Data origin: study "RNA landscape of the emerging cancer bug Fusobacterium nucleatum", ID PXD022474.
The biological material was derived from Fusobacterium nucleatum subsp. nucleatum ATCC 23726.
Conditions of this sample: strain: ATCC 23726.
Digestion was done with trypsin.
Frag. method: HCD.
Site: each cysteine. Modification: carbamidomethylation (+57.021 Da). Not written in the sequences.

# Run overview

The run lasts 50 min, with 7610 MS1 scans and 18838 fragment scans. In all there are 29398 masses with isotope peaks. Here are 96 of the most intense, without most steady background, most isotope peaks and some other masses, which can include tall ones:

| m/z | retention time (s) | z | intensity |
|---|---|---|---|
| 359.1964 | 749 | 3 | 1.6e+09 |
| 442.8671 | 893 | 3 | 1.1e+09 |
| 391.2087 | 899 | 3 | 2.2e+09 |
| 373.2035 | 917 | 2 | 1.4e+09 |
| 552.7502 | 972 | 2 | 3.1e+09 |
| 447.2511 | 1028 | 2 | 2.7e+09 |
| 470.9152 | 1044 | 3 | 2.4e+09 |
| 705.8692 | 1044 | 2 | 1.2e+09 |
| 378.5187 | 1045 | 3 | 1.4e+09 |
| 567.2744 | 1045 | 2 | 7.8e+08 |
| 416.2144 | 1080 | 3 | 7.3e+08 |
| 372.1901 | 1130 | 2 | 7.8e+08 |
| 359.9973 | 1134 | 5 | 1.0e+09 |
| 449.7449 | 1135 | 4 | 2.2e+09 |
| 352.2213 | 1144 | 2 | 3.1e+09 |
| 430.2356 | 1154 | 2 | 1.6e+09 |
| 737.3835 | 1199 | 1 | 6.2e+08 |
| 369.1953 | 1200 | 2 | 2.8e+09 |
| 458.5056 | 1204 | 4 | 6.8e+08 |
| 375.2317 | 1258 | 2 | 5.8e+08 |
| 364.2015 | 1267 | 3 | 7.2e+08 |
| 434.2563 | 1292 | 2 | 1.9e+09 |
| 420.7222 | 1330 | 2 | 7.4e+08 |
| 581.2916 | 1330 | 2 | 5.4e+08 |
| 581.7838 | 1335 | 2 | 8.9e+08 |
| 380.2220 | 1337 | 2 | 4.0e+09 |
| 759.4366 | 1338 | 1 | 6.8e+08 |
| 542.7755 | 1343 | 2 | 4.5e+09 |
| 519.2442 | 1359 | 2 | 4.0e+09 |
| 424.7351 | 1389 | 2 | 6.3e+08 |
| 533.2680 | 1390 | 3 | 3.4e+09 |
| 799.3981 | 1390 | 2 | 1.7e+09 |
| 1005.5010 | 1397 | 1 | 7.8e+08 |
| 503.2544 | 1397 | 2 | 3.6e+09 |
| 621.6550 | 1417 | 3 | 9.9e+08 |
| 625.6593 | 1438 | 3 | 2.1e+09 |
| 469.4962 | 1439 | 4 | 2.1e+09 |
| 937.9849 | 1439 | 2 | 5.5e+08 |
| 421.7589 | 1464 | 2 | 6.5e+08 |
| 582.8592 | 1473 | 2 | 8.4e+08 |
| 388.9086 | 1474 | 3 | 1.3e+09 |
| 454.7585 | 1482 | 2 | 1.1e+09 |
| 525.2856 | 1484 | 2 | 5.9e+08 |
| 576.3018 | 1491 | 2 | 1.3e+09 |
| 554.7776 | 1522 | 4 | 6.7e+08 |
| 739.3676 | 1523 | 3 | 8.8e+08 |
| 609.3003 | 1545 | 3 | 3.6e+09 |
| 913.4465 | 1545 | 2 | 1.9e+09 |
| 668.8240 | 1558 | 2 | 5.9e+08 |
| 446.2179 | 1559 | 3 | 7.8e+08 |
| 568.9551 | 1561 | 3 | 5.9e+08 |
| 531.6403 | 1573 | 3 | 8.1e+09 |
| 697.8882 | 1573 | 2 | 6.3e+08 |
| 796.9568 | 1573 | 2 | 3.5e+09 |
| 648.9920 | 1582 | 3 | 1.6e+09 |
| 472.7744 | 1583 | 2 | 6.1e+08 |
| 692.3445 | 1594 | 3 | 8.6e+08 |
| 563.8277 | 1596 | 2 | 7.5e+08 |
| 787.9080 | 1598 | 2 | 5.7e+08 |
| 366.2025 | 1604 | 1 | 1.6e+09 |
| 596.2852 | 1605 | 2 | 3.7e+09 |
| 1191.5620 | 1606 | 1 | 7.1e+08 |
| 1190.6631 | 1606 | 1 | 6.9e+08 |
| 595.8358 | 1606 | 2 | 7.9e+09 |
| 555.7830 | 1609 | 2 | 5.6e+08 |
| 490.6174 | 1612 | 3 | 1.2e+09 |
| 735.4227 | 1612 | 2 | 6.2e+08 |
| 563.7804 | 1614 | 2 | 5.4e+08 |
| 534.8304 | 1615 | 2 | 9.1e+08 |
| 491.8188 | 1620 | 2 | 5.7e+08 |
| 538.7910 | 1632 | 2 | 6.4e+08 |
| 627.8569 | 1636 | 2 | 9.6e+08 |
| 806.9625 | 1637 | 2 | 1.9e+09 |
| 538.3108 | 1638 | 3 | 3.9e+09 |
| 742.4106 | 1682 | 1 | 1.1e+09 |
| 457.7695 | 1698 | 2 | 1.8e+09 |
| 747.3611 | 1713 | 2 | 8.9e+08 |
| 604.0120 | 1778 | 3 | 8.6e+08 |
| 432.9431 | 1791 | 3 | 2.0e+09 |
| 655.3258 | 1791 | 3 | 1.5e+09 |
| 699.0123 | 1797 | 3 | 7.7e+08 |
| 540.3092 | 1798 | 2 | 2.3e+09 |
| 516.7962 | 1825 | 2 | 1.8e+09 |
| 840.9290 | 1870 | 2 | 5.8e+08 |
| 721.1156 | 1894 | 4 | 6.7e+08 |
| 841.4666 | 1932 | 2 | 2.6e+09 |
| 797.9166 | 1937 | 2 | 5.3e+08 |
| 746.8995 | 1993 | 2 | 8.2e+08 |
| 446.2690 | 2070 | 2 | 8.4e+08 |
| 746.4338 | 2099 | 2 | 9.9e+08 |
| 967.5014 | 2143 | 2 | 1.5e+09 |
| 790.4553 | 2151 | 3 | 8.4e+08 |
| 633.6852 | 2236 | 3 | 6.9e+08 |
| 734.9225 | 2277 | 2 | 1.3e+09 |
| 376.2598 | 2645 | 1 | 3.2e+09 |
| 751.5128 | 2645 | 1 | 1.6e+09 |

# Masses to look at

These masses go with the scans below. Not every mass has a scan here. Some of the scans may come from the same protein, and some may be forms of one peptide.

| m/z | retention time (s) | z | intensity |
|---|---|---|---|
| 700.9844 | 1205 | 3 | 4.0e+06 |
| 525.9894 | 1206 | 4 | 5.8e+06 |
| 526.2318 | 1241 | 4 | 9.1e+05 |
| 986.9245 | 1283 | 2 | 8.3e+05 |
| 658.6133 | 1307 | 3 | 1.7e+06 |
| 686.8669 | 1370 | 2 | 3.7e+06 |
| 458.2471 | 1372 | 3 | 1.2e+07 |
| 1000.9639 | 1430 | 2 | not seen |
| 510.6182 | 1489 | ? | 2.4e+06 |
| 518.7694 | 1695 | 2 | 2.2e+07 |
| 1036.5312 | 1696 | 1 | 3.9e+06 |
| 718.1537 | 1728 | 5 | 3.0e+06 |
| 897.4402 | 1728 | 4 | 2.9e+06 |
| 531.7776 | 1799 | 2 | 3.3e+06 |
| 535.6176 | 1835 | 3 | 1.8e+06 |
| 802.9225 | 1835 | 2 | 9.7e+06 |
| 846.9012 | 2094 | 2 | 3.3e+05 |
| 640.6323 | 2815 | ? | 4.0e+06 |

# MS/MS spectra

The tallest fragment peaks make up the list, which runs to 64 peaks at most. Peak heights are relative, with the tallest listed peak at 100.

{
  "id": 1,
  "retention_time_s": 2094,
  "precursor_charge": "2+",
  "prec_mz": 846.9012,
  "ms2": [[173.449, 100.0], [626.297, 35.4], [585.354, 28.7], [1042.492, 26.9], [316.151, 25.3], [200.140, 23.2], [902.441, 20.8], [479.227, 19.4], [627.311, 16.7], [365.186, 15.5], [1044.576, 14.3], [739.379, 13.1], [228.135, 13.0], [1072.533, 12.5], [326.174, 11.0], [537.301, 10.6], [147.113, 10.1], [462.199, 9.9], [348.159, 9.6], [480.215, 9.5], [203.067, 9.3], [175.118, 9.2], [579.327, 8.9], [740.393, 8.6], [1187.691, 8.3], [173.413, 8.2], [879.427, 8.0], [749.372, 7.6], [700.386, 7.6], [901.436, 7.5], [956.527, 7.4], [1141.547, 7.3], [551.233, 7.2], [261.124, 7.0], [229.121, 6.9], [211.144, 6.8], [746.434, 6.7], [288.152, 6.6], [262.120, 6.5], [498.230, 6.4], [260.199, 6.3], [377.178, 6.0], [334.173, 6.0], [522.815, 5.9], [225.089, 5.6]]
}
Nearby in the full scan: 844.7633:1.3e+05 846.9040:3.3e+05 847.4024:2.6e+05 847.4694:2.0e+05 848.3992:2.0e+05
Possible peptides:
#1 SDLASM[+15.9949]GIYIFNW[+31.9898]K 90%
Fragment annotation:
147.113 → y1
203.067 → b2
288.152 → a3
316.151 → b3
348.159 → y2-NH3
365.186 → y2
462.199 → y3-NH3
479.227 → y3
626.297 → y4
739.379 → y5
902.441 → y6

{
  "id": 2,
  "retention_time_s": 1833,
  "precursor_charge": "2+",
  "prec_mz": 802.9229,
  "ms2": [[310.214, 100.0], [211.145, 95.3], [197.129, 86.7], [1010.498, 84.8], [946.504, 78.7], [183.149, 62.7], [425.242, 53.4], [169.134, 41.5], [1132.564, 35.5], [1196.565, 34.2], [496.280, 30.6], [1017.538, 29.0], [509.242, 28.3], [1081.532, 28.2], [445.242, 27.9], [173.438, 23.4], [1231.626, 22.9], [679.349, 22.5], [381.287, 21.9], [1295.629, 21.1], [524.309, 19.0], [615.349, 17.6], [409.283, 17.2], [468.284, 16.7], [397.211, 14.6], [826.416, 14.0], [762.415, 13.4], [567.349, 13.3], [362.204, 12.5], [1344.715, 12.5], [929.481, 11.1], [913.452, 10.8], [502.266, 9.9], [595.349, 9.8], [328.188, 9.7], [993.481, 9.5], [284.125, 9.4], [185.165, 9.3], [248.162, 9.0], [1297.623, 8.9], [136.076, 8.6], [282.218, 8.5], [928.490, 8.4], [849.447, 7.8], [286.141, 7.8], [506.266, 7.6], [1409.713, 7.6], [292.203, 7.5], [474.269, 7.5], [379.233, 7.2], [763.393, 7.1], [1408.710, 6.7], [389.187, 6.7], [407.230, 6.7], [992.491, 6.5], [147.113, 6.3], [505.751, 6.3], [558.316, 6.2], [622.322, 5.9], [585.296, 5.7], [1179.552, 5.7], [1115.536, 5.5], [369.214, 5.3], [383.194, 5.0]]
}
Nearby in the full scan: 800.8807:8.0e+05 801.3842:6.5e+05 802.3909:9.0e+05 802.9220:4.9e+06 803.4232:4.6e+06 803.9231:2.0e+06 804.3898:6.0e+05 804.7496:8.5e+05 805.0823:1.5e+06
Possible peptides:
#1 VPLVDAPSFGIM[+15.9949]NTK 99%
Fragment annotation:
147.113 → y1
169.134 → a2
183.149 → internal-PL-CO
197.129 → b2
211.145 → internal-PL
248.162 → y2
282.218 → a3
284.125 → internal-DAP
286.141 → internal-VDA
292.203 → b3-H2O
310.214 → b3
328.188 → internal-LVD
362.204 → y3
381.287 → a4
383.194 → internal-VDAP
409.283 → b4
425.242 → internal-PLVD
445.242 → y4-CH4SO
496.280 → internal-PLVDA
502.266 → internal-PSFGI
505.751 → y9++
509.242 → y4
524.309 → b5
567.349 → a6
595.349 → b6
615.349 → y6-CH4SO
622.322 → y5
679.349 → y6
762.415 → y7-CH4SO
826.416 → y7
849.447 → y8-CH4SO
913.452 → y8
946.504 → y9-CH4SO
992.491 → y9-H2O
993.481 → y9-NH3
1010.498 → y9
1017.538 → y10-CH4SO
1081.532 → y10
1132.564 → y11-CH4SO
1179.552 → y11-NH3
1196.565 → y11
1295.629 → y12
1344.715 → y13-CH4SO
1408.710 → y13
1409.713 → y13 iso1

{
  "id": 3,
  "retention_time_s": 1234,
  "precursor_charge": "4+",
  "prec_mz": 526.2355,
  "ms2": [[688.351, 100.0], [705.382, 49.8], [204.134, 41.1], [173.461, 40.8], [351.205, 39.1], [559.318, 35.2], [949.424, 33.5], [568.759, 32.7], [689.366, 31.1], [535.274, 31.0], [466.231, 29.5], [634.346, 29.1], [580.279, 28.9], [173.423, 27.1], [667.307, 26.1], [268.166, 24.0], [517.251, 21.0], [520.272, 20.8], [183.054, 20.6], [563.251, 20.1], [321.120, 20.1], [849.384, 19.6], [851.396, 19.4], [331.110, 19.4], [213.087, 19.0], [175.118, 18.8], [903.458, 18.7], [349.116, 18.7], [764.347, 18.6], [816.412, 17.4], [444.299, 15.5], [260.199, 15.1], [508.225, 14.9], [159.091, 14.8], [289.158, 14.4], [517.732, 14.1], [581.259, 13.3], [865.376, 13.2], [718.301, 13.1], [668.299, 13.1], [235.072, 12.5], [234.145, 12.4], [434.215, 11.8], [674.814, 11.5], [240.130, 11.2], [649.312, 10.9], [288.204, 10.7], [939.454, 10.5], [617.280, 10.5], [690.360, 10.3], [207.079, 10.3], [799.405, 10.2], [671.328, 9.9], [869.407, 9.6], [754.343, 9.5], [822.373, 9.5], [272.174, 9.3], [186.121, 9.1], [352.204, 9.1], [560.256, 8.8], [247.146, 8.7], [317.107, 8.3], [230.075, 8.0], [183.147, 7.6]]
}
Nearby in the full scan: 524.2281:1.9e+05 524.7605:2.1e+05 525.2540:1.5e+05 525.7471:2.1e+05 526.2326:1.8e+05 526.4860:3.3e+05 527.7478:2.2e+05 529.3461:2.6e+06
Possible peptides:
#1 KYLDEDEKDPN[+0.9840]SSNDFGK 85%
#2 KYLDEDEKDPNSSN[+0.9840]DFGK 5%
Fragment annotation for the leading candidate:
204.134 → y2
317.107 → internal-SND
351.205 → y3
466.231 → y4
508.225 → b13+++
520.272 → b4
560.256 → b9-NH3++
563.251 → y5-NH3
568.759 → b9++
580.279 → y5
617.280 → b10++
649.312 → b5
667.307 → y6
718.301 → b12++
754.343 → y7
764.347 → b6

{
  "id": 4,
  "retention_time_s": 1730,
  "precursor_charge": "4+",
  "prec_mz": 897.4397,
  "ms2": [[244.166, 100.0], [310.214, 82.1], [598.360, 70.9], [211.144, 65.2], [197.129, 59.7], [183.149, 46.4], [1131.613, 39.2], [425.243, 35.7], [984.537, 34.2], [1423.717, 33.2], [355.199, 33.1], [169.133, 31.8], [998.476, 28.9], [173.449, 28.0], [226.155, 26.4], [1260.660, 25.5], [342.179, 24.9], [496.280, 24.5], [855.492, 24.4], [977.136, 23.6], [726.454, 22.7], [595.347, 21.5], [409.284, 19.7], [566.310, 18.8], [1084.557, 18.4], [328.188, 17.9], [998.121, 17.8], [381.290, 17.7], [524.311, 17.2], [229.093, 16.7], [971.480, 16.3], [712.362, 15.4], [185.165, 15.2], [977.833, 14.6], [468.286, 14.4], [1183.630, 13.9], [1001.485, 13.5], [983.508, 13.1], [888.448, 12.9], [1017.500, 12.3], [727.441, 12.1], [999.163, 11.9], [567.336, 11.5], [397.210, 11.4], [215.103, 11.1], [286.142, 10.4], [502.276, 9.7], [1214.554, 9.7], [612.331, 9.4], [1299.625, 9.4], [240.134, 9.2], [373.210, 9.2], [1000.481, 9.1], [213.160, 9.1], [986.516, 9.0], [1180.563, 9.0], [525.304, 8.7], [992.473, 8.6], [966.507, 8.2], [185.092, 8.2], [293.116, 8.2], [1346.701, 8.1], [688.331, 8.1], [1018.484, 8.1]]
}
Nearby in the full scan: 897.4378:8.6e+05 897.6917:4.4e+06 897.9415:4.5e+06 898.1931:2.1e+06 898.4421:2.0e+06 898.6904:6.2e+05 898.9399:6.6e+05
Against scan 2, this peptide measures about 1981.90 Da heavier. Recurring here: that scan's b2, b3, b4, b5 and b6.
Possible peptides:
#1 VPLVDAPSFGIM[+15.9949]NTKDDM[+15.9949]SIYEFEEKPKEPK 99%
Fragment annotation:
169.133 → a2
183.149 → internal-PL-CO
185.092 → internal-PS
185.165 → internal-LV-CO
197.129 → b2
211.144 → internal-PL
213.160 → internal-LV
215.103 → internal-VD
226.155 → y2-H2O
244.166 → y2
286.142 → internal-VDA
293.116 → internal-YE
310.214 → b3
328.188 → internal-LVD
355.199 → y3-H2O
373.210 → y3
381.290 → a4
409.284 → b4
425.243 → internal-PLVD
496.280 → internal-PLVDA
524.311 → b5
566.310 → y9++
595.347 → b6
598.360 → y5
712.362 → y11++
726.454 → y6
855.492 → y7
983.508 → b10
984.537 → y8
1131.613 → y9
1260.660 → y10
1423.717 → y11

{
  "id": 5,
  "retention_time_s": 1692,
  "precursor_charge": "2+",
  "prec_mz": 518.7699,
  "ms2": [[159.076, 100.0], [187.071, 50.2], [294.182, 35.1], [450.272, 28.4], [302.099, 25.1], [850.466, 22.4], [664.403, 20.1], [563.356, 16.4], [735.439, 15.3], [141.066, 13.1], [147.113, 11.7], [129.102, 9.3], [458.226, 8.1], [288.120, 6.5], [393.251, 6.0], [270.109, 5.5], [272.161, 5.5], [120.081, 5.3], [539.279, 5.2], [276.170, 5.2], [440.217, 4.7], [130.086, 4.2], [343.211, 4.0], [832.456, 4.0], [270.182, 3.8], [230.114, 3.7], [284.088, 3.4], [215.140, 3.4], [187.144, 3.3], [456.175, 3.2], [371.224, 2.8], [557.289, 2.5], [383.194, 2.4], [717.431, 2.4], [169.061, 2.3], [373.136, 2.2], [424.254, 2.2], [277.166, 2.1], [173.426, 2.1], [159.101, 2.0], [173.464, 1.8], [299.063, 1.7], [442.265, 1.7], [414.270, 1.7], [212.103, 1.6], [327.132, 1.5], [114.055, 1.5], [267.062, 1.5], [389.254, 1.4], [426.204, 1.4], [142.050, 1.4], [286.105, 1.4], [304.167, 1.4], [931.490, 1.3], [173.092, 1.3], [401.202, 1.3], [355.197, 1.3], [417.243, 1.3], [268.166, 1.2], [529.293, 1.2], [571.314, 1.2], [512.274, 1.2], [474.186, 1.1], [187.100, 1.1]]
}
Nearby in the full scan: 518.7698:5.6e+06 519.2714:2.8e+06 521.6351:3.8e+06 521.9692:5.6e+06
Possible peptides:
#1 DADATIGVFK 99%
Fragment annotation:
120.081 → F immonium
129.102 → y1-H2O
130.086 → y1-NH3
147.113 → y1
159.076 → a2
169.061 → b2-H2O
173.092 → internal-AT
187.071 → b2
187.144 → internal-TI-CO
215.140 → internal-TI
270.109 → internal-DAT-H2O
270.182 → internal-IGV
272.161 → internal-TIG
276.170 → y2-H2O
284.088 → b3-H2O
288.120 → internal-DAT
294.182 → y2
302.099 → b3
304.167 → internal-GVF
373.136 → b4
393.251 → y3
401.202 → internal-DATI
450.272 → y4
456.175 → b5-H2O
474.186 → b5
563.356 → y5
664.403 → y6
717.431 → y7-H2O
735.439 → y7
832.456 → y8-H2O
850.466 → y8

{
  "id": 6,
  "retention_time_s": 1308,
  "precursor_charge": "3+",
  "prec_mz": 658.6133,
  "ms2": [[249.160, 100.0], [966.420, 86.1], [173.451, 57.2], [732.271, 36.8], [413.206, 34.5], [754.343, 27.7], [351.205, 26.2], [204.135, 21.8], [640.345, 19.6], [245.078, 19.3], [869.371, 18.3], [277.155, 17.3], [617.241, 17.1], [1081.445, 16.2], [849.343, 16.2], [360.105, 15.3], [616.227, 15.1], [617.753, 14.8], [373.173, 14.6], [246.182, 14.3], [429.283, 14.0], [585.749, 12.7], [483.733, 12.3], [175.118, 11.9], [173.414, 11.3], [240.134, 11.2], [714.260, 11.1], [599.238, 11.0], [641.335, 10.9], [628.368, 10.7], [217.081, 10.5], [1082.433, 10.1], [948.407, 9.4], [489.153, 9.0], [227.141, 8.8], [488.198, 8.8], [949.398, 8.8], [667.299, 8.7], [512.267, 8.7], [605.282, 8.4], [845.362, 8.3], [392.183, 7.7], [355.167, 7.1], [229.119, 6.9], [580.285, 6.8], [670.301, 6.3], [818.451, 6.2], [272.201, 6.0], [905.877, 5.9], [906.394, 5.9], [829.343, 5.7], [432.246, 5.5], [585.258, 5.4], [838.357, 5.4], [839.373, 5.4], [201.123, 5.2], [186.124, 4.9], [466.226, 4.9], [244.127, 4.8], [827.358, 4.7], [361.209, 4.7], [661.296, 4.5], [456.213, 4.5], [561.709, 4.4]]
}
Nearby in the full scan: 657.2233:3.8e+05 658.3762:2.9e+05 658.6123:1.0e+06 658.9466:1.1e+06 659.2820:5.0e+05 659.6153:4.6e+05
Relative to scan 3, this peptide measures about 128.09 Da lighter. Recurring here: that scan's y2, y3, y4, y6 and y7. Shifted by that mass: scan 3's b4 to 392.183 (b3 here).
Possible peptides:
#1 YLDEDEKDPN[+0.9840]SSNDFGK 98%
Fragment annotation:
186.124 → y2-H2O
201.123 → internal-LD-CO
204.135 → y2
217.081 → internal-DE-CO
229.119 → internal-LD
245.078 → internal-DE
249.160 → a2
277.155 → b2
351.205 → y3
360.105 → internal-DED
373.173 → internal-DEK
392.183 → b3
456.213 → internal-KDPN[+0.9840]
466.226 → y4
488.198 → internal-DEKD
605.282 → y11++
616.227 → internal-PN[+0.9840]SSND
667.299 → y6
754.343 → y7
849.343 → y15++
869.371 → y8
905.877 → y16++
948.407 → y9-H2O
949.398 → y9-NH3
966.420 → y9
1081.445 → y10

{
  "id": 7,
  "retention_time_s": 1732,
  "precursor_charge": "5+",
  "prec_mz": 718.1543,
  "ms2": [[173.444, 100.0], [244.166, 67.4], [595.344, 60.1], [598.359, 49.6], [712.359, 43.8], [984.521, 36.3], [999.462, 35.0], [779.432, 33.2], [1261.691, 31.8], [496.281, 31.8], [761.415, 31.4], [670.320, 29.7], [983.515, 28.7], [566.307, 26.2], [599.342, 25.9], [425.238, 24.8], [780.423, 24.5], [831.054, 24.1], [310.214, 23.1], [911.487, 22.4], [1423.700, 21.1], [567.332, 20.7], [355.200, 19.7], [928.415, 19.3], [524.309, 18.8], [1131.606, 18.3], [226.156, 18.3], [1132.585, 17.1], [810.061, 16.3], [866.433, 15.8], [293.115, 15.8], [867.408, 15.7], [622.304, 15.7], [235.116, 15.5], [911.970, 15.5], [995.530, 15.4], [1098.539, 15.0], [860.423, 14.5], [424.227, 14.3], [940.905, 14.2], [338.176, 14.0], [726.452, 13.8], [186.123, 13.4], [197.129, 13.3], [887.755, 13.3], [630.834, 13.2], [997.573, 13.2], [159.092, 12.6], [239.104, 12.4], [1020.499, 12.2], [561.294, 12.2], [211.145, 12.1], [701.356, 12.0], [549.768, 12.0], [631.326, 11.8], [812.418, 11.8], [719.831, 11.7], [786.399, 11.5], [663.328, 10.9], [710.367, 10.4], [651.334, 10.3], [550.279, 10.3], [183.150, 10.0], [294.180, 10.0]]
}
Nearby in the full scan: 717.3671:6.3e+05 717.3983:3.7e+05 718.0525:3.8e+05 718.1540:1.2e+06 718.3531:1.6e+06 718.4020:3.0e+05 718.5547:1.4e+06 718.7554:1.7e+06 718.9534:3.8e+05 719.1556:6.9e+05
The same neutral mass as scan 4, at another charge and at about the same time. The peaks in common include that scan's b10, y2, y5, y6, y9, y9++, y11 and y11++.
Possible peptides:
#1 VPLVDAPSFGIM[+15.9949]NTKDDM[+15.9949]SIYEFEEKPKEPK 99%
Fragment annotation:
183.150 → internal-PL-CO
197.129 → b2
211.145 → internal-PL
226.156 → y2-H2O
244.166 → y2
293.115 → internal-YE
310.214 → b3
355.200 → y3-H2O
425.238 → internal-PLVD
496.281 → internal-PLVDA
524.309 → b5
566.307 → y9++
595.344 → b6
598.359 → y5
630.834 → y10++
712.359 → y11++
726.452 → y6
761.415 → b8-H2O
779.432 → b8
812.418 → y13++
831.054 → y20+++
887.755 → y22+++
983.515 → b10
1131.606 → y9
1423.700 → y11

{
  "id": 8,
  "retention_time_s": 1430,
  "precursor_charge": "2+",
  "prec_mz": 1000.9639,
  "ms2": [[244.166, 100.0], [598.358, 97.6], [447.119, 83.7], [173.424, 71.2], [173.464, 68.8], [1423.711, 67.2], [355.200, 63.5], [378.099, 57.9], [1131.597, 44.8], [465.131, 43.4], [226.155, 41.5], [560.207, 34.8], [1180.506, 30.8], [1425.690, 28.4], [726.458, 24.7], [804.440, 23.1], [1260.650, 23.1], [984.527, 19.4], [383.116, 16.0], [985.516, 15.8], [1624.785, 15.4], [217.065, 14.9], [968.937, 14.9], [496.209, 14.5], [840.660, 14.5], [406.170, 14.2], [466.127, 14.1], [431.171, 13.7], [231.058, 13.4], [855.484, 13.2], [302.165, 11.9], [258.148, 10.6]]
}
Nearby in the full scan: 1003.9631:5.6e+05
Compared with scan 4, the neutral mass is about 1585.82 Da lighter. Shared peaks include scan 4's y2, y5, y6, y7, y8, y9, y10 and y11.
Possible peptides:
#1 DDM[+15.9949]SIYEFEEKPKEPK 99%
Fragment annotation:
226.155 → y2-H2O
231.058 → b2
244.166 → y2
355.200 → y3-H2O
378.099 → b3
447.119 → b4-H2O
465.131 → b4
560.207 → b5-H2O
598.358 → y5
726.458 → y6
855.484 → y7
984.527 → y8
1131.597 → y9
1260.650 → y10
1423.711 → y11

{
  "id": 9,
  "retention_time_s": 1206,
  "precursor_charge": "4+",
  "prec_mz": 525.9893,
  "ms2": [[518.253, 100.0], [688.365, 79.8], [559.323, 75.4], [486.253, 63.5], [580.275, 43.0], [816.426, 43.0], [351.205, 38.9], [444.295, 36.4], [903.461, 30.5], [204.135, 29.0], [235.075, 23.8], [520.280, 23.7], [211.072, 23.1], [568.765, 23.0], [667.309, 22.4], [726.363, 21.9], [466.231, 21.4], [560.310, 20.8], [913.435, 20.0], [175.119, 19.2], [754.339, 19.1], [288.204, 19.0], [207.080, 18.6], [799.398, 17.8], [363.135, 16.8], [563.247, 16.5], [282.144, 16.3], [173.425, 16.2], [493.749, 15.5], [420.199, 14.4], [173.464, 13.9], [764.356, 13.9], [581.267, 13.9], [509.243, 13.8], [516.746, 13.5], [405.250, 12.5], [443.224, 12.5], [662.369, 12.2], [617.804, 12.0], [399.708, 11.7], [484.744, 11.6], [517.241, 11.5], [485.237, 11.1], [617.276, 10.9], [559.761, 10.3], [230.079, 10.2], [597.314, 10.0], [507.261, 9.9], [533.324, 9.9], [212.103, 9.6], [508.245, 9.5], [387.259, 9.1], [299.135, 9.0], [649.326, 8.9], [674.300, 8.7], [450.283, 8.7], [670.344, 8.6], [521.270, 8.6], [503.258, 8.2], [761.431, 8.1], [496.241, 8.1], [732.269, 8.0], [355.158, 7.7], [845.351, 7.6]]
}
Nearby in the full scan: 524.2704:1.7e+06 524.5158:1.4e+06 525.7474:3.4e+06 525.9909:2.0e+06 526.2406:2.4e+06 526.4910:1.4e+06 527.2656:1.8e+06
Against scan 3, this peptide measures about 0.98 Da lighter. Recurring here: scan 3's b9++, b10++, y2, y3, y4, y5, y6 and y7.
Possible peptides:
#1 KYLDEDEKDPNSSNDFGK 99%
Fragment annotation:
204.135 → y2
299.135 → internal-PNS
351.205 → y3
405.250 → b3
466.231 → y4
503.258 → b4-NH3
520.280 → b4
559.761 → b9-H2O++
563.247 → y5-NH3
568.765 → b9++
580.275 → y5
617.276 → b10++
649.326 → b5
667.309 → y6
674.300 → b11++
754.339 → y7
764.356 → b6

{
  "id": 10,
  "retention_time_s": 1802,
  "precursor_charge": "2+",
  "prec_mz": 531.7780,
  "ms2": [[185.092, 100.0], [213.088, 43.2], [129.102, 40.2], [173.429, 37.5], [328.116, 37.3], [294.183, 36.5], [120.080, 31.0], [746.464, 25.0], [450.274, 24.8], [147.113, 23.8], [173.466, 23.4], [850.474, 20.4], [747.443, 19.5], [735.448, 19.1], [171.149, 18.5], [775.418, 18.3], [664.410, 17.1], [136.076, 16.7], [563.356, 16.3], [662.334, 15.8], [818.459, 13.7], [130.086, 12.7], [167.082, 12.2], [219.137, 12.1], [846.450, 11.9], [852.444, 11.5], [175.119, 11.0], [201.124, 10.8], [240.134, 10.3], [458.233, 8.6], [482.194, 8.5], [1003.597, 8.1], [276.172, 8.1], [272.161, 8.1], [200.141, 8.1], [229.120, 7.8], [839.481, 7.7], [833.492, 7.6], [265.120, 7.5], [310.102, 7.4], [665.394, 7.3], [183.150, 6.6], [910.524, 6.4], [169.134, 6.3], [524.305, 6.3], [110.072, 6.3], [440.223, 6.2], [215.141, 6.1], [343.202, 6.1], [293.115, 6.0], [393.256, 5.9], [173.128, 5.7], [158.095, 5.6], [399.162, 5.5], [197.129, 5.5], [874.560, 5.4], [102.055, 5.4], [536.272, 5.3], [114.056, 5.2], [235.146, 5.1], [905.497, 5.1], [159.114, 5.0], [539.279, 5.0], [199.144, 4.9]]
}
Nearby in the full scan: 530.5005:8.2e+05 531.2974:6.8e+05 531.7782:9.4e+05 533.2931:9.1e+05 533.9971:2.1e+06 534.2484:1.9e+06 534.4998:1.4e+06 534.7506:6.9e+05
Compared with scan 5, this peptide measures about 26.02 Da heavier. Recurring here: that scan's y1, y2, y3, y4, y5, y6, y7 and y8. Moved by the same mass: scan 5's b2 to 213.088, b3 to 328.116.
Possible peptides:
#1 [+26.0157]-DADATIGVFK 85%
Fragment annotation:
114.056 → a1
120.080 → F immonium
129.102 → y1-H2O
130.086 → y1-NH3
147.113 → y1
185.092 → a2
197.129 → internal-TI-H2O
213.088 → b2
215.141 → internal-TI
272.161 → internal-TIG
276.172 → y2-H2O
294.183 → y2
310.102 → b3-H2O
328.116 → b3
343.202 → internal-ATIG
393.256 → y3
450.274 → y4
482.194 → b5-H2O
563.356 → y5
664.410 → y6
735.448 → y7
850.474 → y8

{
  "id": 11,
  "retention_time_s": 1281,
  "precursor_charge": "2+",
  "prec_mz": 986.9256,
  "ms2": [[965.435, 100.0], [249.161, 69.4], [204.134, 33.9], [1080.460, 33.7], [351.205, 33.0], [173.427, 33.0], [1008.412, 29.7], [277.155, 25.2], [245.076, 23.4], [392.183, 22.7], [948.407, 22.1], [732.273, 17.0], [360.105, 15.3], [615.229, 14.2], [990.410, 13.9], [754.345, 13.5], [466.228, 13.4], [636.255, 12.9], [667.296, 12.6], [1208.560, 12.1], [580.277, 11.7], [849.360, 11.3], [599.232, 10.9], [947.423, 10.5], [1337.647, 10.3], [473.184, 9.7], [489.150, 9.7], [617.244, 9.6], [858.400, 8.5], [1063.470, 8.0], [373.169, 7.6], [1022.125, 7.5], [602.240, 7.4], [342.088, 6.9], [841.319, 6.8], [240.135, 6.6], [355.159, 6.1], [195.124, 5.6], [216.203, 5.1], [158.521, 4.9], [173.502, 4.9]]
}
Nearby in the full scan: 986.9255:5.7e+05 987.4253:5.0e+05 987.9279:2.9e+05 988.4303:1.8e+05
Against scan 6, the neutral mass is about 0.98 Da lighter. Shared peaks include that scan's b2, b3, y2, y3, y4, y6 and y7. Moved by the same mass: that scan's y9 to 965.435, y10 to 1080.460.
Possible peptides:
#1 YLDEDEKDPNSSNDFGK 99%
Fragment annotation:
204.134 → y2
245.076 → internal-DE
249.161 → a2
277.155 → b2
351.205 → y3
360.105 → internal-DED
392.183 → b3
466.228 → y4
489.150 → internal-DEDE
580.277 → y5
636.255 → b5
667.296 → y6
754.345 → y7
947.423 → y9-H2O
948.407 → y9-NH3
965.435 → y9
990.410 → b8-H2O
1008.412 → b8
1080.460 → y10
1208.560 → y11

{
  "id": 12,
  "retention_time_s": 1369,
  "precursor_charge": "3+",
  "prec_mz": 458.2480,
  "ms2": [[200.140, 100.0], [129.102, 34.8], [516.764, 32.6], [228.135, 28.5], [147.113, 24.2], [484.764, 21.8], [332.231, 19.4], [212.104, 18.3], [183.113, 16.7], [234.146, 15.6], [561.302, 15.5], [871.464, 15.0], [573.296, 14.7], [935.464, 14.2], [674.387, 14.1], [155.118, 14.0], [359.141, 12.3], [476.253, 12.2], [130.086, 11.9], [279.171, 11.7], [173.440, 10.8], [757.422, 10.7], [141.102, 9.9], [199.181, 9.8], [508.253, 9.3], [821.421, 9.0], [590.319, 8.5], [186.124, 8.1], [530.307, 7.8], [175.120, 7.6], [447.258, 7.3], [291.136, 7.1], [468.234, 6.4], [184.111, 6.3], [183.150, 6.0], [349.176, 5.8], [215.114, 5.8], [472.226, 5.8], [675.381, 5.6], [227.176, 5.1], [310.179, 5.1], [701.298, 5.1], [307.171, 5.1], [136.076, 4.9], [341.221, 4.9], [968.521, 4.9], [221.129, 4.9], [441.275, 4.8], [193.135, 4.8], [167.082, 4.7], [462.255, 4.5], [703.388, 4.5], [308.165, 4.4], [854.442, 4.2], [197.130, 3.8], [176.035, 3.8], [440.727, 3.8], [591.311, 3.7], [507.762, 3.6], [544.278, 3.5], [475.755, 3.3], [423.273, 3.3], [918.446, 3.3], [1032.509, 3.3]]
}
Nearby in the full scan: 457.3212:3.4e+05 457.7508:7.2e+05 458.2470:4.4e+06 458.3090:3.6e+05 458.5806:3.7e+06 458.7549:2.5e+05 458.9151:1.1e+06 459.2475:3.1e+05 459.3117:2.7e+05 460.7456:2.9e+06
Possible peptides:
#1 NIIPNM[+15.9949]LNDGKK 99%
Fragment annotation:
129.102 → y1-H2O
130.086 → y1-NH3
147.113 → y1
184.111 → internal-PN-CO
186.124 → internal-GK
199.181 → internal-II-CO
200.140 → a2
212.104 → internal-PN
227.176 → internal-II
228.135 → b2
332.231 → y3
341.221 → b3
359.141 → internal-PNM[+15.9949]
447.258 → y4
468.234 → y8++
472.226 → internal-IPNM[+15.9949]
484.764 → y9-CH4SO++
507.762 → y9-H2O++
508.253 → y9-NH3++
516.764 → y9++
544.278 → y5-NH3
561.302 → y5
674.387 → y6
701.298 → internal-PNM[+15.9949]LND
757.422 → y7-CH4SO
821.421 → y7
871.464 → y8-CH4SO
918.446 → y8-NH3
935.464 → y8
968.521 → y9-CH4SO
1032.509 → y9

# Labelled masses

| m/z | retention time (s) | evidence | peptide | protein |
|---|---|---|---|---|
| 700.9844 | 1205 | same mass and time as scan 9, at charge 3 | KYLDEDEKDPNSSNDFGK | glgC |
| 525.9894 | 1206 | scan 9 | KYLDEDEKDPNSSNDFGK | glgC |
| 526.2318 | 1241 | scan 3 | KYLDEDEKDPN[+0.9840]SSNDFGK | glgC |
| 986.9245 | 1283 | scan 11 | YLDEDEKDPNSSNDFGK | glgC |
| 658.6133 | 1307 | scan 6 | YLDEDEKDPN[+0.9840]SSNDFGK | glgC |
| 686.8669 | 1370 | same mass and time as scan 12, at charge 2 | NIIPNM[+15.9949]LNDGKK | glgC |
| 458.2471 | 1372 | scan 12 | NIIPNM[+15.9949]LNDGKK | glgC |
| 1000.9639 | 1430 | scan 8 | DDM[+15.9949]SIYEFEEKPKEPK | glgC |
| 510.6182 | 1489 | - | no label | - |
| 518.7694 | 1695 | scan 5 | DADATIGVFK | glgC |
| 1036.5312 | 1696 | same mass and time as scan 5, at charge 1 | DADATIGVFK | glgC |
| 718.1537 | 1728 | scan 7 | VPLVDAPSFGIM[+15.9949]NTKDDM[+15.9949]SIYEFEEKPKEPK | glgC |
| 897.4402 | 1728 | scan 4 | VPLVDAPSFGIM[+15.9949]NTKDDM[+15.9949]SIYEFEEKPKEPK | glgC |
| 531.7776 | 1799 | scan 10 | [+26.0157]-DADATIGVFK | glgC |
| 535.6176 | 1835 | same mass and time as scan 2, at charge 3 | VPLVDAPSFGIM[+15.9949]NTK | glgC |
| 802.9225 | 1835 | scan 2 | VPLVDAPSFGIM[+15.9949]NTK | glgC |
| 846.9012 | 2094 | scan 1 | SDLASM[+15.9949]GIYIFNW[+31.9898]K | glgC |
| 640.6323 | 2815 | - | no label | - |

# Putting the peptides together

- Scans 1, 2, 3, 4, 5, 6, 7, 8, 9, 10, 11 and 12: 8 peptides of Glucose-1-phosphate adenylyltransferase (glgC, Q8RF63). These scans cover residues 149-203 and 207-236 of its 384 residues.